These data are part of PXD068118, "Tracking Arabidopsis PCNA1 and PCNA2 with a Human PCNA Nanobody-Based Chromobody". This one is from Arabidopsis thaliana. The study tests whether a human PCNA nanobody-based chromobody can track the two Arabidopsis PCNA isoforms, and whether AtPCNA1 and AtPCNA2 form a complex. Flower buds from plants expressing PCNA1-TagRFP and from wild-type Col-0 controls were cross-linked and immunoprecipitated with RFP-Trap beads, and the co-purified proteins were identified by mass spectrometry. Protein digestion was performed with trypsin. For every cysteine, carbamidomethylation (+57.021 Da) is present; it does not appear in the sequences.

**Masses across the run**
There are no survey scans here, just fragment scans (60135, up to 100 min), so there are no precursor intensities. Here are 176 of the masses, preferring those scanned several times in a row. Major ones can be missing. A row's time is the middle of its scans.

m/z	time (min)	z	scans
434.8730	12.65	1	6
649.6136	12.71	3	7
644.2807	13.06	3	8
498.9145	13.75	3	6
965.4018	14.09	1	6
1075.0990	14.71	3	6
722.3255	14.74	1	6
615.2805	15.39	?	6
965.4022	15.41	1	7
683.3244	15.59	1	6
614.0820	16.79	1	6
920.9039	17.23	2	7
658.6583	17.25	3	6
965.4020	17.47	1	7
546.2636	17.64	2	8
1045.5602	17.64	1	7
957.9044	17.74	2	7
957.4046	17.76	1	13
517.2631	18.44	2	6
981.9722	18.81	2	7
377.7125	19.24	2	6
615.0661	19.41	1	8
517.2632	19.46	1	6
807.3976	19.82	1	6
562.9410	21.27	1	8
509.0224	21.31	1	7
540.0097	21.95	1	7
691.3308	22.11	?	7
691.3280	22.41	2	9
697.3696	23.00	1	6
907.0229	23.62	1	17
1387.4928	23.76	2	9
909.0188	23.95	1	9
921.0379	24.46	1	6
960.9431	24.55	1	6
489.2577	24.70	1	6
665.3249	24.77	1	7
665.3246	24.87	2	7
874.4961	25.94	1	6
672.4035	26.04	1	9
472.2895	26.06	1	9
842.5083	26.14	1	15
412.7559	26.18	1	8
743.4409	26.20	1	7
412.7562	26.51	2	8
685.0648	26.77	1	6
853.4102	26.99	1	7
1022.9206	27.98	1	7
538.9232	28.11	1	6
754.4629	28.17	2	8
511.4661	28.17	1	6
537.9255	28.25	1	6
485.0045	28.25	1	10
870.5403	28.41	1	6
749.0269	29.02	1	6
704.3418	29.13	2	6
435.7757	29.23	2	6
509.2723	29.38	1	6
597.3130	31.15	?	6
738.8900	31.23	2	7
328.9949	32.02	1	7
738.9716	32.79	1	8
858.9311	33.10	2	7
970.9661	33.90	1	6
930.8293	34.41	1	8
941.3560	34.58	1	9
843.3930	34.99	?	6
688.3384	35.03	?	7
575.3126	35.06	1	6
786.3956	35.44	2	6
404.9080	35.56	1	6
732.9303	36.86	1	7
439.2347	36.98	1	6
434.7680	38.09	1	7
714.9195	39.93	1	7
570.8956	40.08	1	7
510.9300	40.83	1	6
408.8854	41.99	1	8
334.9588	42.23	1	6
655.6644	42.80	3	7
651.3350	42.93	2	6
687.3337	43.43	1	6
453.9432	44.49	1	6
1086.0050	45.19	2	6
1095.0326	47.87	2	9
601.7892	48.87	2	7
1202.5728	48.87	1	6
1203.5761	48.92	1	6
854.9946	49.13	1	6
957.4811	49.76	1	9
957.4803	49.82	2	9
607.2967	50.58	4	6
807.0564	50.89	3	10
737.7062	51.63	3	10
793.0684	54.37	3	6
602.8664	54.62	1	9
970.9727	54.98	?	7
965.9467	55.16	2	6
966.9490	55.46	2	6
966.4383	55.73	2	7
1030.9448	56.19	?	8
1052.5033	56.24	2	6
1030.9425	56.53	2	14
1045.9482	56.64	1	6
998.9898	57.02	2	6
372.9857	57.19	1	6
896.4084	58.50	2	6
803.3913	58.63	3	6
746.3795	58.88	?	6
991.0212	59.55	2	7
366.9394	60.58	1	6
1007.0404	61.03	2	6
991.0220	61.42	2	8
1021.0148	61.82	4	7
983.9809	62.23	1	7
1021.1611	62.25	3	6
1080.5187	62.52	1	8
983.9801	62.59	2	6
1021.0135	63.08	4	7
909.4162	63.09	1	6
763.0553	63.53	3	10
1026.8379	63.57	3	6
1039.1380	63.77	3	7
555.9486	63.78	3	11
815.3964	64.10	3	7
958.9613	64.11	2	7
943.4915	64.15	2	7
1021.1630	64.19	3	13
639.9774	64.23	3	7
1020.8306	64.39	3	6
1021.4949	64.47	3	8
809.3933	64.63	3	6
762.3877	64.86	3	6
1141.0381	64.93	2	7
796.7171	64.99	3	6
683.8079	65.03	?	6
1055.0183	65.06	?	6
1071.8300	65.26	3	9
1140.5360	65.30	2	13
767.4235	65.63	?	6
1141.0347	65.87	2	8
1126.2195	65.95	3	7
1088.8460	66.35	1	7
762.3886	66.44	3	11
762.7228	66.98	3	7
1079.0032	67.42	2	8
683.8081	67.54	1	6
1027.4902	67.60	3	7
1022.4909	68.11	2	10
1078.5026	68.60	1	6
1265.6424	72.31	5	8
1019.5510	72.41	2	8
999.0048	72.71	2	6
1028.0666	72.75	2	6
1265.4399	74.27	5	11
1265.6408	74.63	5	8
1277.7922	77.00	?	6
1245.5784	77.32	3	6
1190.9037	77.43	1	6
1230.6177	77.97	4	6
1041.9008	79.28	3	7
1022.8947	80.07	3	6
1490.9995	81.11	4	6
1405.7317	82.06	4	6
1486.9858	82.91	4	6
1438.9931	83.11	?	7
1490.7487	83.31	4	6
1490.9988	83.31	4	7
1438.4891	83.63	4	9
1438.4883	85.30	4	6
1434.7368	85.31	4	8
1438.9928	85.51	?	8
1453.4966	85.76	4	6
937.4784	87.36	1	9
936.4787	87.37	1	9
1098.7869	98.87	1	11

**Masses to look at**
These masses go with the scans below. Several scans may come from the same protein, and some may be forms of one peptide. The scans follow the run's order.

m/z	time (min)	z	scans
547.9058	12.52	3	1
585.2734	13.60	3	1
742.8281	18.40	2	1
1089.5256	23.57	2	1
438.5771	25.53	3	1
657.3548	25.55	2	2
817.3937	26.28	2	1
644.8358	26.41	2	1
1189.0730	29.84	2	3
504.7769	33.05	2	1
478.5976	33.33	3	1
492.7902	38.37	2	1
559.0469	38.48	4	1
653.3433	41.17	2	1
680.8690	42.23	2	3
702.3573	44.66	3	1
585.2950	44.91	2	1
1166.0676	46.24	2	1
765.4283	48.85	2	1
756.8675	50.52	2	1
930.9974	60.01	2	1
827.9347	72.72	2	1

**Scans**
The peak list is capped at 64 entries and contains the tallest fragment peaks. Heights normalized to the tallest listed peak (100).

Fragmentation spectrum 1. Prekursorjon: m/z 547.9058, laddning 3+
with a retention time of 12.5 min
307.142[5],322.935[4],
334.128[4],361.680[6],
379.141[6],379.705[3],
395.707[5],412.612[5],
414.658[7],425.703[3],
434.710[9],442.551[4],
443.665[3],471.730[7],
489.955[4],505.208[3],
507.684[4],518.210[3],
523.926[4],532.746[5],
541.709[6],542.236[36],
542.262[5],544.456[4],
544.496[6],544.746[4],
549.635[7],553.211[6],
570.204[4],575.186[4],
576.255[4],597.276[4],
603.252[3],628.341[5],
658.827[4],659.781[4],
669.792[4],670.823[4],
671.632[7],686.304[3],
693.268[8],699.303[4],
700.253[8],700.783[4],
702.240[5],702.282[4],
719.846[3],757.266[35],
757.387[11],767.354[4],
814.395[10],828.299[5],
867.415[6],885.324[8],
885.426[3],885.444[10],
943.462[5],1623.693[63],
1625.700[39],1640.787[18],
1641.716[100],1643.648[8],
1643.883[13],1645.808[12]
Proposed peptide: QLREETGAGM[Oxidation]MDCK
Probability: 0.95
Source protein: Polyprotein of EF-Ts, chloroplastic (PETs, Q9SZD6)
Peak labels:
- y2, 307.142
- y6++, 379.141
- y7++, 414.658
- b8-NH3++, 434.710
- b9++, 471.730
- parent-NH3+++, 542.236
- y4, 553.211
- b12-NH3++, 659.781
- y6-CH4SO, 693.268
- y5, 700.253
- y12++, 700.783
- y6, 757.266
- b6, 757.387
- b7, 814.395
- y7, 828.299
- b8-H2O, 867.415
- y8, 885.324
- b8, 885.444

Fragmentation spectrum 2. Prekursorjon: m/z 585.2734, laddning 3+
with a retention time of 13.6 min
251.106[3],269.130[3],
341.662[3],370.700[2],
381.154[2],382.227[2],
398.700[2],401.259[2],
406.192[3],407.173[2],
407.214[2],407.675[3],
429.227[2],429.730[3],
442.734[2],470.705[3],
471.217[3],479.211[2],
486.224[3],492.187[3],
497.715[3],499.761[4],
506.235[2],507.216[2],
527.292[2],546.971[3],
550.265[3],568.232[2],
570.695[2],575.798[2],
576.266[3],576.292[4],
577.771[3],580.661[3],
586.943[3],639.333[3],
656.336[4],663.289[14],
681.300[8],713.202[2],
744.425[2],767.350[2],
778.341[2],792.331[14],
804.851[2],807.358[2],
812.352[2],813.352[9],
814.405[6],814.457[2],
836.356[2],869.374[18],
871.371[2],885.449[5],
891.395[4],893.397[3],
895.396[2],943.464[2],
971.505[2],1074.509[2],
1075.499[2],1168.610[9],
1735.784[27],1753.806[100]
Relative to scan 1, this peptide measures about 112.10 Da heavier. Shared peaks include that scan's b7 and b8. Shifted by that mass, divided by the ion's charge: scan 1's y5 to 812.352 (y6 here), y6 to 869.374 (y7 here), y7++ to 470.705 (y8++ here).
Proposed peptide: QLREETGAGMMDCKK
Probability: 0.99
Source protein: Polyprotein of EF-Ts, chloroplastic (PETs, Q9SZD6)
Peak labels:
- b7-H2O++, 398.700
- y8++, 470.705
- b4, 527.292
- y4, 550.265
- b5, 656.336
- y5-H2O, 663.289
- y5, 681.300
- y14-NH3++, 804.851
- y6, 812.352
- b7, 814.405
- y7, 869.374
- b8, 885.449
- parent, 1753.806

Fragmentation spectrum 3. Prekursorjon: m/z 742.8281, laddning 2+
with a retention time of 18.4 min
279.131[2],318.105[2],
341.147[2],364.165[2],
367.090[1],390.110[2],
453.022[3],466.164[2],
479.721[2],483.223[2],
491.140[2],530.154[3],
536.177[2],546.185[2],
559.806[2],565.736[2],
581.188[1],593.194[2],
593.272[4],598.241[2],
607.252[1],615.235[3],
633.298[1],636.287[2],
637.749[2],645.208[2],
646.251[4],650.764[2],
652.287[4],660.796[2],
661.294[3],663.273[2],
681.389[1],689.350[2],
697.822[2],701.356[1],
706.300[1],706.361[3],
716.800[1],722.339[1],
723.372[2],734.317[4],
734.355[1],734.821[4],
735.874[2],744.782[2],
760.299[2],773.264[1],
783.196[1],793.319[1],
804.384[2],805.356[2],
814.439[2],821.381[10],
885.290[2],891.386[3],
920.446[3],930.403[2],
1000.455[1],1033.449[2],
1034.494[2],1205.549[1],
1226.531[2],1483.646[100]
Proposed peptide: YN[Deamidated]GNNVDLGTACGK via the M+1 peak
Probability: 0.85
Source protein: Large ribosomal subunit protein eL30y (RPL30B, Q8VZ19) (or a close relative)
Peak labels:
- b3-H2O, 318.105
- y3, 364.165
- y6, 593.272
- b6-NH3, 646.251
- y13-NH3++, 652.287
- y13++, 660.796
- y13++ isotope, 661.294
- b6, 663.273
- y7, 706.361
- y8, 821.381
- b8, 891.386
- y9, 920.446
- b9-H2O, 930.403
- y10, 1034.494
- y12, 1205.549
- parent, 1483.646

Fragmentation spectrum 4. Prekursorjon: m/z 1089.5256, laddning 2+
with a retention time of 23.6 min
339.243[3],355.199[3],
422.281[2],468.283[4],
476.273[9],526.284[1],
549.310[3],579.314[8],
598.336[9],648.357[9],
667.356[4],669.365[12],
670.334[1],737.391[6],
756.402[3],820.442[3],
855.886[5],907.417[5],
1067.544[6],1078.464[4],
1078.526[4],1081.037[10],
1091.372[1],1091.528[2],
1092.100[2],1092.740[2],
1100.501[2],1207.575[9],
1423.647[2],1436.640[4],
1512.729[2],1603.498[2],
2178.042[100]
Proposed peptide: APVVTEASSEESGNTATAESIK
Probability: 0.90
Source protein: Polyprotein of EF-Ts, chloroplastic (PETs, Q9SZD6)
Peak labels:
- b5, 468.283
- y4, 476.273
- internal-PVVTE, 526.284
- b6-H2O, 579.314
- y6, 648.357
- b8-H2O, 737.391
- y8, 820.442
- y17++, 855.886
- y11, 1078.526
- b11, 1100.501
- y12, 1207.575
- y14, 1423.647
- parent, 2178.042

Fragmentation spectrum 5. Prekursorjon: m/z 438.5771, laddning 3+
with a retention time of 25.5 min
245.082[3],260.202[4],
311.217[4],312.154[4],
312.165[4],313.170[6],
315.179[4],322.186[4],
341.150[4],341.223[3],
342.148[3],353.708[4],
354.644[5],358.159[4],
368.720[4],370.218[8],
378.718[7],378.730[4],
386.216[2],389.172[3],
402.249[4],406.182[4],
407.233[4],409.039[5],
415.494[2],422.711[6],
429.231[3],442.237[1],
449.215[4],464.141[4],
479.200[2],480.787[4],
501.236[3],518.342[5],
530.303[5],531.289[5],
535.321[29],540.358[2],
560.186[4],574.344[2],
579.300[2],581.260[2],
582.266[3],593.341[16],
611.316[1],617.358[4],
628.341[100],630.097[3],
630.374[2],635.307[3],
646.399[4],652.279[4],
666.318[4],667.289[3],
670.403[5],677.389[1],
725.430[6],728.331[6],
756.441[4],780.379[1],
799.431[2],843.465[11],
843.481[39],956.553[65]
Proposed peptide: EDLLSKPENIR
Probability: 0.99
Source protein: Polyprotein of EF-Ts, chloroplastic (PETs, Q9SZD6)
Peak labels:
- b3, 358.159
- y6++, 378.718
- y3, 402.249
- internal-DLLS, 429.231
- y4, 531.289
- y9++, 535.321
- y5-NH3, 611.316
- y5, 628.341
- y6, 756.441
- y7, 843.465
- y8, 956.553

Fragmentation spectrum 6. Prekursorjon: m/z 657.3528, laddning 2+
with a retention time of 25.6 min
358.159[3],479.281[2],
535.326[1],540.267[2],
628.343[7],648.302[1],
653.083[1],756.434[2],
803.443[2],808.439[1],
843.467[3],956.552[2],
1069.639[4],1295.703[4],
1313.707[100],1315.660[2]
Same neutral mass as scan 5, in a different charge state and at about the same time. Recurring here: that scan's b3, y5, y6, y7, y8 and y9++.
Proposed peptide: EDLLSKPENIR
Probability: 0.99
Source protein: Polyprotein of EF-Ts, chloroplastic (PETs, Q9SZD6)
Peak labels:
- b3, 358.159
- y9++, 535.326
- b5-H2O, 540.267
- y5, 628.343
- y6, 756.434
- y7, 843.467
- y8, 956.552
- y9, 1069.639
- parent, 1313.707

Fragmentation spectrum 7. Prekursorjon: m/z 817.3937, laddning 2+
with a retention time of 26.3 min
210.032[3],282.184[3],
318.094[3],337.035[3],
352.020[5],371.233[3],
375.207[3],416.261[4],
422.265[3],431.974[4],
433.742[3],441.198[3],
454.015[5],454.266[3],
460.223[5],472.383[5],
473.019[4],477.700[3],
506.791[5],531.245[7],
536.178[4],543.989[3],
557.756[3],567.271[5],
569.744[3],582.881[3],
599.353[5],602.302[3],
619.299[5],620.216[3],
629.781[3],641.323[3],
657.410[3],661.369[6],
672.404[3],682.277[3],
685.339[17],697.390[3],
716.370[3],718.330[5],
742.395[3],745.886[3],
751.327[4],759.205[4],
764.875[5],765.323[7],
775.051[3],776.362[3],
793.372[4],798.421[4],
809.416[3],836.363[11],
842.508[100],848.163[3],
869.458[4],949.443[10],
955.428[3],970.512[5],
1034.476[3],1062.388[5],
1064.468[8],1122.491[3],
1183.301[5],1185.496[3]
Proposed peptide: VVEEEVIATKAEDDS
Probability: 0.99
Source protein: Polyprotein of EF-Ts, chloroplastic (PETs, Q9SZD6)
Peak labels:
- y3-H2O, 318.094
- y5, 536.178
- b12-NH3++, 641.323
- b6, 685.339
- y13++, 718.330
- b14++, 764.875
- y7, 765.323
- b7, 798.421
- y8, 836.363
- b8, 869.458
- y9, 949.443
- b9, 970.512

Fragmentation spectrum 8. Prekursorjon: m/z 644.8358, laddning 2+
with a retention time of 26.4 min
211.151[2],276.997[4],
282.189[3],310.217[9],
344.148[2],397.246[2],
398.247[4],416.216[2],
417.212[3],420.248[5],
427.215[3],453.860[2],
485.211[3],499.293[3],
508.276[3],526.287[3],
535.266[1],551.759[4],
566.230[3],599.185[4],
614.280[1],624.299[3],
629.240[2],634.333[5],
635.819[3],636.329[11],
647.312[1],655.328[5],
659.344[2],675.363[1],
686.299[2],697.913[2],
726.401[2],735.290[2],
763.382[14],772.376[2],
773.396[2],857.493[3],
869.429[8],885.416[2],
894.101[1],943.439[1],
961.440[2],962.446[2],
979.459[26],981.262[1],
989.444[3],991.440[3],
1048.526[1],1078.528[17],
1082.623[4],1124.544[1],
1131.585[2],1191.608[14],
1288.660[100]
Proposed peptide: PLVSEEVDSSVK
Probability: 0.99
Source protein: Translation initiation factor IF-2, chloroplastic (At1g17220, Q9SHI1)
Peak labels:
- b3, 310.217
- internal-EVD, 344.148
- b4, 397.246
- y4, 420.248
- b5-H2O, 508.276
- b5, 526.287
- y5, 535.266
- y6, 634.333
- parent-H2O++, 635.819
- parent-NH3++, 636.329
- b6, 655.328
- y7, 763.382
- b8, 869.429
- y9-H2O, 961.440
- y9-NH3, 962.446
- y9, 979.459
- y10, 1078.528
- b11-H2O, 1124.544
- y11, 1191.608
- parent, 1288.660

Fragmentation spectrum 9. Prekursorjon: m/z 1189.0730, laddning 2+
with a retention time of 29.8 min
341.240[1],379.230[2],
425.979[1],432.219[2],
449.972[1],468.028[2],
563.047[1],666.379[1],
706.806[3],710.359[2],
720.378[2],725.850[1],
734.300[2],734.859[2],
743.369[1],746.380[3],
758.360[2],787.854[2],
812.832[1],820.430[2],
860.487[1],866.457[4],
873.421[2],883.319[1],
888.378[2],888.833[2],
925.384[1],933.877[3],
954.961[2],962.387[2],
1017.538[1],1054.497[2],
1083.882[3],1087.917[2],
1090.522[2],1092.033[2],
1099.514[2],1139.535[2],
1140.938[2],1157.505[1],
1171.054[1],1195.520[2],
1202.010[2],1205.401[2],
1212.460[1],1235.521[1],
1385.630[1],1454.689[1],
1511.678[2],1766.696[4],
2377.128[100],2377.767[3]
Proposed peptide: TPAPVVTEASSEESGN[Deamidated]TATAESIK
Probability: 0.35
Source protein: Polyprotein of EF-Ts, chloroplastic (PETs, Q9SZD6), if the peptide is right
Peak labels:
- b7, 666.379
- y8, 820.430
- b9, 866.457
- y21++, 1054.497
- b14, 1385.630
- y15, 1511.678
- parent, 2377.128

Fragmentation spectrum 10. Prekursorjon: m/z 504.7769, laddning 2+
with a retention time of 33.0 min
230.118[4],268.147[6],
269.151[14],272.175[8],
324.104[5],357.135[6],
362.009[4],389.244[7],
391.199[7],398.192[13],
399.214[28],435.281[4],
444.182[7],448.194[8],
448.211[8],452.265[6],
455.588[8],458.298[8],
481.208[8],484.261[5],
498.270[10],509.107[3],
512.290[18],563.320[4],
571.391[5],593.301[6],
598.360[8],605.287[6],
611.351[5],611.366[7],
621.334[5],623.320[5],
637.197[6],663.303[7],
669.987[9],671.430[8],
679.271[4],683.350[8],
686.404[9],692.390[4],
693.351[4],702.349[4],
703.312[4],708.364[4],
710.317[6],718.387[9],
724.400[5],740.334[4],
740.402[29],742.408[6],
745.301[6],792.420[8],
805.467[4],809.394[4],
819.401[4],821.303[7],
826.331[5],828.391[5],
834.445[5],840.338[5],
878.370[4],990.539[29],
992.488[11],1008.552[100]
Proposed peptide: [Delta:H(2)C(2)]-ELEVIHSR
Probability: 0.80
Source protein: Chlorophyll a-b binding protein 2, chloroplastic (LHCB1.1, P0CJ48) (or a close relative), if the peptide is right
Peak labels:
- b2, 269.151
- b3, 398.192
- y3, 399.214
- y4, 512.290
- y5, 611.366
- y6, 740.402
- b7, 834.445
- parent, 1008.552

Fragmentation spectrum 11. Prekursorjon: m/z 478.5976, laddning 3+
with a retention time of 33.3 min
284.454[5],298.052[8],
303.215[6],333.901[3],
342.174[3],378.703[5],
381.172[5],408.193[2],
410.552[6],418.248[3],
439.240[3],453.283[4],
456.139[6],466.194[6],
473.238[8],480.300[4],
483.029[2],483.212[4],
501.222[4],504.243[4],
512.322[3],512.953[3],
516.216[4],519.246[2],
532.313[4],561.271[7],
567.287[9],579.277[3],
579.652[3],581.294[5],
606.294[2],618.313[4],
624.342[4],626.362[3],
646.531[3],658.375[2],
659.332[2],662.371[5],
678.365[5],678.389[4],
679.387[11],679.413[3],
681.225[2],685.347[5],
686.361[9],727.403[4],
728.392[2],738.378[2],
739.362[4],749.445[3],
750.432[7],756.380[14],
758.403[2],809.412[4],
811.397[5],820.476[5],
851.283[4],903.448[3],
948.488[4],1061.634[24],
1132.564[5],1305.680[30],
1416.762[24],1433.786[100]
Proposed peptide: KNEEIAAFLDKR
Probability: 0.99
Source protein: Polyprotein of EF-Ts, chloroplastic (PETs, Q9SZD6)
Peak labels:
- y2, 303.215
- b7++, 378.703
- y3, 418.248
- a4, 473.238
- b4-H2O, 483.212
- b4, 501.222
- y5, 678.389
- b6, 685.347
- a7, 728.392
- b7-H2O, 738.378
- b7-NH3, 739.362
- y6, 749.445
- b7, 756.380
- y7, 820.476
- b8, 903.448
- y11, 1305.680

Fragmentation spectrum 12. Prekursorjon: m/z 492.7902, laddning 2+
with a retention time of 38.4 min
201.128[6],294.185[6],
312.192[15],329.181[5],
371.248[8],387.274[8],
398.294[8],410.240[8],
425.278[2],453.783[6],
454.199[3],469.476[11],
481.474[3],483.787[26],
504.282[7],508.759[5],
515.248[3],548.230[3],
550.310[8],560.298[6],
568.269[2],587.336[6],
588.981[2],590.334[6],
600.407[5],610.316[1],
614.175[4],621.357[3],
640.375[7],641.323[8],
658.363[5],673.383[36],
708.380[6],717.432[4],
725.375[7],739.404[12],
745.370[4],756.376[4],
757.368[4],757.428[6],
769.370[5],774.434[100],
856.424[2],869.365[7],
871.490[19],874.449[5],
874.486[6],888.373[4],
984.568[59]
Proposed peptide: [Delta:H(2)C(2)]-IATIGENIK
Probability: 0.60
Source protein: Polyprotein of EF-Ts, chloroplastic (PETs, Q9SZD6), if the peptide is right
Peak labels:
- b3-H2O, 294.185
- b3, 312.192
- b4, 425.278
- parent-H2O++, 483.787
- y5, 560.298
- y6, 673.383
- b7, 725.375
- y7, 774.434
- parent, 984.568

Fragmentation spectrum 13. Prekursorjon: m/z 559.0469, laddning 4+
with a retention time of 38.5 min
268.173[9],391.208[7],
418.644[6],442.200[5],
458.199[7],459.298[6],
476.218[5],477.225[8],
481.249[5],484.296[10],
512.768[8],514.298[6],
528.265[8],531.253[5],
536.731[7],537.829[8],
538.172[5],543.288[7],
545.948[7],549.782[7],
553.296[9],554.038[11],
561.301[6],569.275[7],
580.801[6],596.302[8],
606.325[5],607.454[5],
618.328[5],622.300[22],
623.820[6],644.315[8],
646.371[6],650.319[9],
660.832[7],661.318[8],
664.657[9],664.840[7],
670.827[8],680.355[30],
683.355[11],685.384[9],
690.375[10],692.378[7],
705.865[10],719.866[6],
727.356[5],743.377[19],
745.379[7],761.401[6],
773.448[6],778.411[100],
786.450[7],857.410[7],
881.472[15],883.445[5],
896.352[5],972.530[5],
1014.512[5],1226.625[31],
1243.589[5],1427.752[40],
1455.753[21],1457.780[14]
Proposed peptide: KSEMPAVKNEELVPGATFTGK
Probability: 0.90
Source protein: Polyprotein of EF-Ts, chloroplastic (PETs, Q9SZD6)
Peak labels:
- b4-H2O, 458.199
- b4, 476.218
- y5, 553.296
- y6-H2O, 606.325
- b11++, 622.300
- b6, 644.315
- b13-NH3++, 719.866
- b7, 743.377
- y8, 778.411
- b11, 1243.589
- a13, 1427.752
- b13, 1455.753

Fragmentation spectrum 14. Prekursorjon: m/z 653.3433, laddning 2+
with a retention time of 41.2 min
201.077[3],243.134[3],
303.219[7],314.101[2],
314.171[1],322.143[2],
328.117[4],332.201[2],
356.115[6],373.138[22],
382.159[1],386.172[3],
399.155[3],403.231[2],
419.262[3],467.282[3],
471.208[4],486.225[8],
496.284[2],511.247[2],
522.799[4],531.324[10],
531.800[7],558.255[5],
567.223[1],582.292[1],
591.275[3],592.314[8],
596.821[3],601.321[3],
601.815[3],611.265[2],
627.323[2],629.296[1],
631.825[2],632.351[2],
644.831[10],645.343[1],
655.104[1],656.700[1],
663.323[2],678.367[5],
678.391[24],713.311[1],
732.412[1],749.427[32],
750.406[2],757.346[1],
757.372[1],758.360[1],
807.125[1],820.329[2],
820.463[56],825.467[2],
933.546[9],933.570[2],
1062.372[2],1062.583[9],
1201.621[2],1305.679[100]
Relative to scan 11, the neutral mass is about 128.10 Da lighter. The peaks in common include that scan's y2, y5 and y7.
Proposed peptide: NEEIAAFLDKR
Probability: 0.99
Source protein: Polyprotein of EF-Ts, chloroplastic (PETs, Q9SZD6)
Peak labels:
- internal-EI, 243.134
- y2, 303.219
- internal-EIA, 314.171
- b3-NH3, 356.115
- b3, 373.138
- internal-IAAF, 403.231
- y8++, 467.282
- b4, 486.225
- y9-H2O++, 522.799
- y4, 531.324
- y9++, 531.800
- b6-NH3, 611.265
- parent-NH3++, 644.831
- y5, 678.391
- y6-NH3, 732.412
- y6, 749.427
- b7-H2O, 757.346
- y7, 820.463
- y8, 933.546
- y9, 1062.583
- parent, 1305.679

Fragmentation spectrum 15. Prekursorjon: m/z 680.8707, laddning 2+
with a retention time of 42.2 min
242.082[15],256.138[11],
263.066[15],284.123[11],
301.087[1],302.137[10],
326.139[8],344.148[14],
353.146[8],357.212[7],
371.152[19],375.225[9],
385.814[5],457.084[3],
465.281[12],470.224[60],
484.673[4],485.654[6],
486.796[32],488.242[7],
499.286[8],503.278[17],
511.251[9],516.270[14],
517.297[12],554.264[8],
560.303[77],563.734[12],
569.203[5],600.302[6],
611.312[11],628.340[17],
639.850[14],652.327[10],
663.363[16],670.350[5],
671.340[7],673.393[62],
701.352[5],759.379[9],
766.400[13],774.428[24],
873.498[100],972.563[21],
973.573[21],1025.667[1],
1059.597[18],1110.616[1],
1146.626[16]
Proposed peptide: DVSSVVTIGQEVK
Probability: 0.99
Source protein: Polyprotein of EF-Ts, chloroplastic (PETs, Q9SZD6)
Peak labels:
- b3-H2O, 284.123
- b3, 302.137
- y3-H2O, 357.212
- b4-H2O, 371.152
- y3, 375.225
- b5-H2O, 470.224
- y9++, 486.796
- b5, 488.242
- y4, 503.278
- y5, 560.303
- b7-H2O, 670.350
- y6, 673.393
- y7, 774.428
- y8, 873.498
- y9, 972.563
- y9 isotope, 973.573
- y10, 1059.597
- y11, 1146.626

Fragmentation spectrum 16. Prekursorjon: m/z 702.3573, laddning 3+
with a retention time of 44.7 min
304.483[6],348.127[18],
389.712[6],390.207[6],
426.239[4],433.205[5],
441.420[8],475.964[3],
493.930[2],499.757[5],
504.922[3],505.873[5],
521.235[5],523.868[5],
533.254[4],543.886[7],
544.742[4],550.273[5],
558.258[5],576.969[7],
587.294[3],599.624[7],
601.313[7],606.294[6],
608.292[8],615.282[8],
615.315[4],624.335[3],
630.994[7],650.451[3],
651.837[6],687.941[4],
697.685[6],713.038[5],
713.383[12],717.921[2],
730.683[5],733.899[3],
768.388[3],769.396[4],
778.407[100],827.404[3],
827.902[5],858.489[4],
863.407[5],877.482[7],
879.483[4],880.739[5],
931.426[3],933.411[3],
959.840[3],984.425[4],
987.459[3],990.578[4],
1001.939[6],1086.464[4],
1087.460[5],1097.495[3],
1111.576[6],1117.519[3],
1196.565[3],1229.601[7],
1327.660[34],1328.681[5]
Compared with scan 13, this peptide measures about 128.11 Da lighter. Recurring here: that scan's y8. Shifted by that mass, divided by the ion's charge: that scan's b7 to 615.282 (b6 here), b11++ to 558.258 (b10++ here), b13 to 1327.660 (b12 here).
Proposed peptide: SEMPAVKNEELVPGATFTGK
Probability: 0.90
Source protein: Polyprotein of EF-Ts, chloroplastic (PETs, Q9SZD6)
Peak labels:
- b3, 348.127
- y8++, 389.712
- b10++, 558.258
- b11-NH3++, 606.294
- b6, 615.282
- y6, 624.335
- b15-NH3++, 768.388
- y8, 778.407
- b16++, 827.404
- b16++ isotope, 827.902
- y9, 877.482
- y17++, 879.483
- y10, 990.578
- b10-H2O, 1097.495
- b12, 1327.660

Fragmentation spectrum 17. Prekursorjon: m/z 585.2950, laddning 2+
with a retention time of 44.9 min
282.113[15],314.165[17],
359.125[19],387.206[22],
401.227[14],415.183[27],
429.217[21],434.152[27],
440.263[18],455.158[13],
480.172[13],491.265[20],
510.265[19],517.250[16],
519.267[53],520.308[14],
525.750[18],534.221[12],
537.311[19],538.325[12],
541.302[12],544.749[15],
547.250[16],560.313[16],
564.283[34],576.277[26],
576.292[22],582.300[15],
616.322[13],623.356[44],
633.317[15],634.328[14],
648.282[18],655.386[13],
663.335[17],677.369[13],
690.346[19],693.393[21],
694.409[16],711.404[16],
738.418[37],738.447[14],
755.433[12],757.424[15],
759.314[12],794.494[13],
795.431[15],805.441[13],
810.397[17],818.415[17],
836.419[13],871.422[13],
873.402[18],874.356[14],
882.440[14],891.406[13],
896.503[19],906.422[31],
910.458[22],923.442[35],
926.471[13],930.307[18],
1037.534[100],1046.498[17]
Proposed peptide: FVKFTLGEDN
Probability: 0.98
Source protein: Polyprotein of EF-Ts, chloroplastic (PETs, Q9SZD6)
Peak labels:
- y3-H2O, 359.125
- internal-LGED, 415.183
- y4, 434.152
- b9-H2O++, 510.265
- b9++, 519.267
- parent-H2O++, 576.292
- b5, 623.356
- y6, 648.282
- y8-NH3, 906.422
- y8, 923.442
- b9, 1037.534

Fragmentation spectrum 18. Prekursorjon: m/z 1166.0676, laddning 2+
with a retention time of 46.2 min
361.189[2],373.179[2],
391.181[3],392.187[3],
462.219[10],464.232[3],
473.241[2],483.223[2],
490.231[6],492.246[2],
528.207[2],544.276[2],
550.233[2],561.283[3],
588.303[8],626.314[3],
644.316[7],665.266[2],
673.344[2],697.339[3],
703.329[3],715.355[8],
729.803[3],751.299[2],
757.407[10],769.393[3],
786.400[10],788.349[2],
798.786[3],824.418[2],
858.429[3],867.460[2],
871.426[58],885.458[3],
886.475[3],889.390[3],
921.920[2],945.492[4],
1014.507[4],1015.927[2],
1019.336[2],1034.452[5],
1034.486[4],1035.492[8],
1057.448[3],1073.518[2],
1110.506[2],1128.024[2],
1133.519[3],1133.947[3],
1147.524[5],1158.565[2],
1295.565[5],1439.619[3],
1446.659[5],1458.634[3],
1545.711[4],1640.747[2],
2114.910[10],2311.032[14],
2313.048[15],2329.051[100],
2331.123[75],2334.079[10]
Proposed peptide: ATGTDVVAAVEEQDSTPVVAEDK
Probability: 0.90
Source protein: Polyprotein of EF-Ts, chloroplastic (PETs, Q9SZD6)
Peak labels:
- y3-H2O, 373.179
- y3, 391.181
- y4, 462.219
- y5, 561.283
- b7-H2O, 626.314
- b7, 644.316
- b8-H2O, 697.339
- b8, 715.355
- y7, 757.407
- b9, 786.400
- b10-H2O, 867.460
- b10, 885.458
- y9, 945.492
- b11, 1014.507
- y13, 1446.659
- y14, 1545.711
- parent, 2331.123

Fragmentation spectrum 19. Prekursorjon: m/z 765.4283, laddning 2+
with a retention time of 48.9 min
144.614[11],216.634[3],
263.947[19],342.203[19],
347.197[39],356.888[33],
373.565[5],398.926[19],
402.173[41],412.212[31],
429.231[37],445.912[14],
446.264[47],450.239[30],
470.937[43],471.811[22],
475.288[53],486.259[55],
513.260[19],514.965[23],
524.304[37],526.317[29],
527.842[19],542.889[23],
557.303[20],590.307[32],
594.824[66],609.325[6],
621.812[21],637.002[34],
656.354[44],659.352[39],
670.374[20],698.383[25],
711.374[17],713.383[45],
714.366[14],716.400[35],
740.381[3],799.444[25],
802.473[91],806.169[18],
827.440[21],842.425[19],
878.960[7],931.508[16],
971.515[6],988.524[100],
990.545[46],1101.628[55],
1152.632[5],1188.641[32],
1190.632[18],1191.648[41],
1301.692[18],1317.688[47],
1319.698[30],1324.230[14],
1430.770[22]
Proposed peptide: VIESLGEVLDKAEK
Probability: 0.99
Source protein: Translation initiation factor IF-2, chloroplastic (At1g17220, Q9SHI1)
Peak labels:
- b3, 342.203
- y3, 347.197
- b4, 429.231
- y4, 475.288
- y9-NH3++, 486.259
- b5-H2O, 524.304
- y5, 590.307
- y11++, 594.824
- y12++, 659.352
- y7, 802.473
- b8, 827.440
- y8, 931.508
- y9-NH3, 971.515
- y9, 988.524
- y10, 1101.628
- y11, 1188.641
- y12, 1317.688
- y13, 1430.770

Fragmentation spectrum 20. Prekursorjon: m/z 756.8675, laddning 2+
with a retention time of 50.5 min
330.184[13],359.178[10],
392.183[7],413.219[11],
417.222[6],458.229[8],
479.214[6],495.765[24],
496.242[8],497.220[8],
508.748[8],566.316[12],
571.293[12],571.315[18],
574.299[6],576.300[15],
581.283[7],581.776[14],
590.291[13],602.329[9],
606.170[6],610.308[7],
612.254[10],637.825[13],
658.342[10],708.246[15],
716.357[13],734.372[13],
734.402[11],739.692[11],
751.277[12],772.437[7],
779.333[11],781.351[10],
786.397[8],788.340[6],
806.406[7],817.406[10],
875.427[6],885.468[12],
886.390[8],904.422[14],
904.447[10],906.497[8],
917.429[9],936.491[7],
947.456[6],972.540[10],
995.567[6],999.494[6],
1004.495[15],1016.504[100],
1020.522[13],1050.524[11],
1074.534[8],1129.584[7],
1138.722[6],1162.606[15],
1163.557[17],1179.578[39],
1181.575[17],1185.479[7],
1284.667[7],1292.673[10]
Proposed peptide: MNLSKDDVLYIDS
Probability: 0.99
Source protein: mRNA cap guanine-N(7) methyltransferase 1 (At3g20650, Q9LHQ7)
Peak labels:
- b3, 359.178
- internal-YID, 392.183
- y4-H2O, 479.214
- y4, 497.220
- b9++, 508.748
- b5, 574.299
- b10-H2O++, 581.283
- b10-NH3++, 581.776
- b10++, 590.291
- y5, 610.308
- b11-H2O++, 637.825
- y7-H2O, 806.406
- b8-NH3, 886.390
- b9-NH3, 999.494
- b9, 1016.504
- b10, 1179.578
- b11, 1292.673

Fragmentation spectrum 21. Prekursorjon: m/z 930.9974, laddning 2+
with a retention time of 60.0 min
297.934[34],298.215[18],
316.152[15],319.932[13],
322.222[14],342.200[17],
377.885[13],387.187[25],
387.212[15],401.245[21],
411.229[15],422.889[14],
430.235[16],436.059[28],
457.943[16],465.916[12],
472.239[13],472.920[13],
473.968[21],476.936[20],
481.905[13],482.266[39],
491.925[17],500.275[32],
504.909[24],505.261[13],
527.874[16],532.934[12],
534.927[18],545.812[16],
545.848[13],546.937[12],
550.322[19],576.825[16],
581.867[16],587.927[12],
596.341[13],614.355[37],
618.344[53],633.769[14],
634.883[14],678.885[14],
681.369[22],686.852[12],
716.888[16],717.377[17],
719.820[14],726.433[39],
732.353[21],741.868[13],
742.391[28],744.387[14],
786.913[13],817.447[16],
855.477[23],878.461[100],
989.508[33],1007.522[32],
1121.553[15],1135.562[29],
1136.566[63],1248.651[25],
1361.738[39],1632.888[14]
Proposed peptide: LDSLALLEQPYIKDDK
Probability: 0.99
Source protein: Polyprotein of EF-Ts, chloroplastic (PETs, Q9SZD6)
Peak labels:
- internal-LAL, 298.215
- b3, 316.152
- internal-DSLA, 387.187
- b4-H2O, 411.229
- internal-IKDD, 472.239
- b5-H2O, 482.266
- b5, 500.275
- y4, 505.261
- y5, 618.344
- y11++, 681.369
- y12++, 716.888
- b7, 726.433
- internal-PYIKDD, 732.353
- b8, 855.477
- y7, 878.461
- y8-NH3, 989.508
- y9, 1135.562
- y10, 1248.651
- y11, 1361.738
- y14, 1632.888

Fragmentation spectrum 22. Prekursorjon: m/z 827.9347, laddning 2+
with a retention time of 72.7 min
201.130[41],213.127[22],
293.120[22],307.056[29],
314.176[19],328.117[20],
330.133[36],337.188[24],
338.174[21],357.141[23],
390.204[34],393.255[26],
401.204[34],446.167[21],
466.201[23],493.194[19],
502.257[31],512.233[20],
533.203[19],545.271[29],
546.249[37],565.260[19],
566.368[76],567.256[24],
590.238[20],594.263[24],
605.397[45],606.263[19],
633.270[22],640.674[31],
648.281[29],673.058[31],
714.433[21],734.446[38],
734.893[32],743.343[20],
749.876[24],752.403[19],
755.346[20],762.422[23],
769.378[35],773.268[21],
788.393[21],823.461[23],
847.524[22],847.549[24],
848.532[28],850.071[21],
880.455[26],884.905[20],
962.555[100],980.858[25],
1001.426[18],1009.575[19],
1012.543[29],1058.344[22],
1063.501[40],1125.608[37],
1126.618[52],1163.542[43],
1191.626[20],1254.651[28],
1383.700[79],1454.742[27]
Proposed peptide: SLAEEYDLELVFVK
Probability: 0.99
Source protein: mRNA cap guanine-N(7) methyltransferase 1 (At3g20650, Q9LHQ7)
Peak labels:
- y3, 393.255
- b4, 401.204
- internal-AEEY, 493.194
- b5-H2O, 512.233
- y5, 605.397
- y6, 734.446
- y7, 847.524
- y8, 962.555
- y9, 1125.608
- y9 isotope, 1126.618
- b10, 1163.542
- y10, 1254.651
- y11, 1383.700
- y12, 1454.742

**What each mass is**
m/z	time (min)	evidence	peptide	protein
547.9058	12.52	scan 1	QLREETGAGM[Oxidation]MDCK	PETs
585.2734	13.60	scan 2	QLREETGAGMMDCKK	PETs
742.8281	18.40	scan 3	YN[Deamidated]GNNVDLGTACGK via the M+1 peak	RPL30B (or a close relative)
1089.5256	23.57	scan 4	APVVTEASSEESGNTATAESIK	PETs
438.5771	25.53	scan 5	EDLLSKPENIR	PETs
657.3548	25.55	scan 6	EDLLSKPENIR	PETs
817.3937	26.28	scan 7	VVEEEVIATKAEDDS	PETs
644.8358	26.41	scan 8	PLVSEEVDSSVK	At1g17220
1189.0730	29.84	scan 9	TPAPVVTEASSEESGN[Deamidated]TATAESIK (only a guess)	PETs, if the peptide is right
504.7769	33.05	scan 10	[Delta:H(2)C(2)]-ELEVIHSR (uncertain)	LHCB1.1 (or a close relative), if the peptide is right
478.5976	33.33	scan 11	KNEEIAAFLDKR	PETs
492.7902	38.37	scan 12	[Delta:H(2)C(2)]-IATIGENIK (uncertain)	PETs, if the peptide is right
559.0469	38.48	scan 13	KSEMPAVKNEELVPGATFTGK	PETs
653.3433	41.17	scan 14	NEEIAAFLDKR	PETs
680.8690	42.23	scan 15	DVSSVVTIGQEVK	PETs
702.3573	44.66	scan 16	SEMPAVKNEELVPGATFTGK	PETs
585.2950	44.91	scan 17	FVKFTLGEDN	PETs
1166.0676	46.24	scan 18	ATGTDVVAAVEEQDSTPVVAEDK	PETs
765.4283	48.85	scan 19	VIESLGEVLDKAEK	At1g17220
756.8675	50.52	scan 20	MNLSKDDVLYIDS	At3g20650
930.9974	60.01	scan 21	LDSLALLEQPYIKDDK	PETs
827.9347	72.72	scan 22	SLAEEYDLELVFVK	At3g20650

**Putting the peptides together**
- Scans 1, 2, 4, 5, 6, 7, 11, 13, 14, 15, 16, 17, 18 and 21: 13 peptides of Polyprotein of EF-Ts, chloroplastic (PETs, Q9SZD6). These scans cover residues 74-96, 122-142, 175-187, 347-358, 407-421, 496-517, 526-539, 668-683, 764-778, 884-894 and 944-953 of its 953 residues. Scans 9 and 12 may belong here too.
- Scans 8 and 19: 2 peptides of Translation initiation factor IF-2, chloroplastic (At1g17220, Q9SHI1). These scans cover residues 147-160 and 298-309 of its 1026 residues.
- Scans 20 and 22: 2 peptides of mRNA cap guanine-N(7) methyltransferase 1 (At3g20650, Q9LHQ7). These scans cover residues 274-287 and 358-370 of its 370 residues.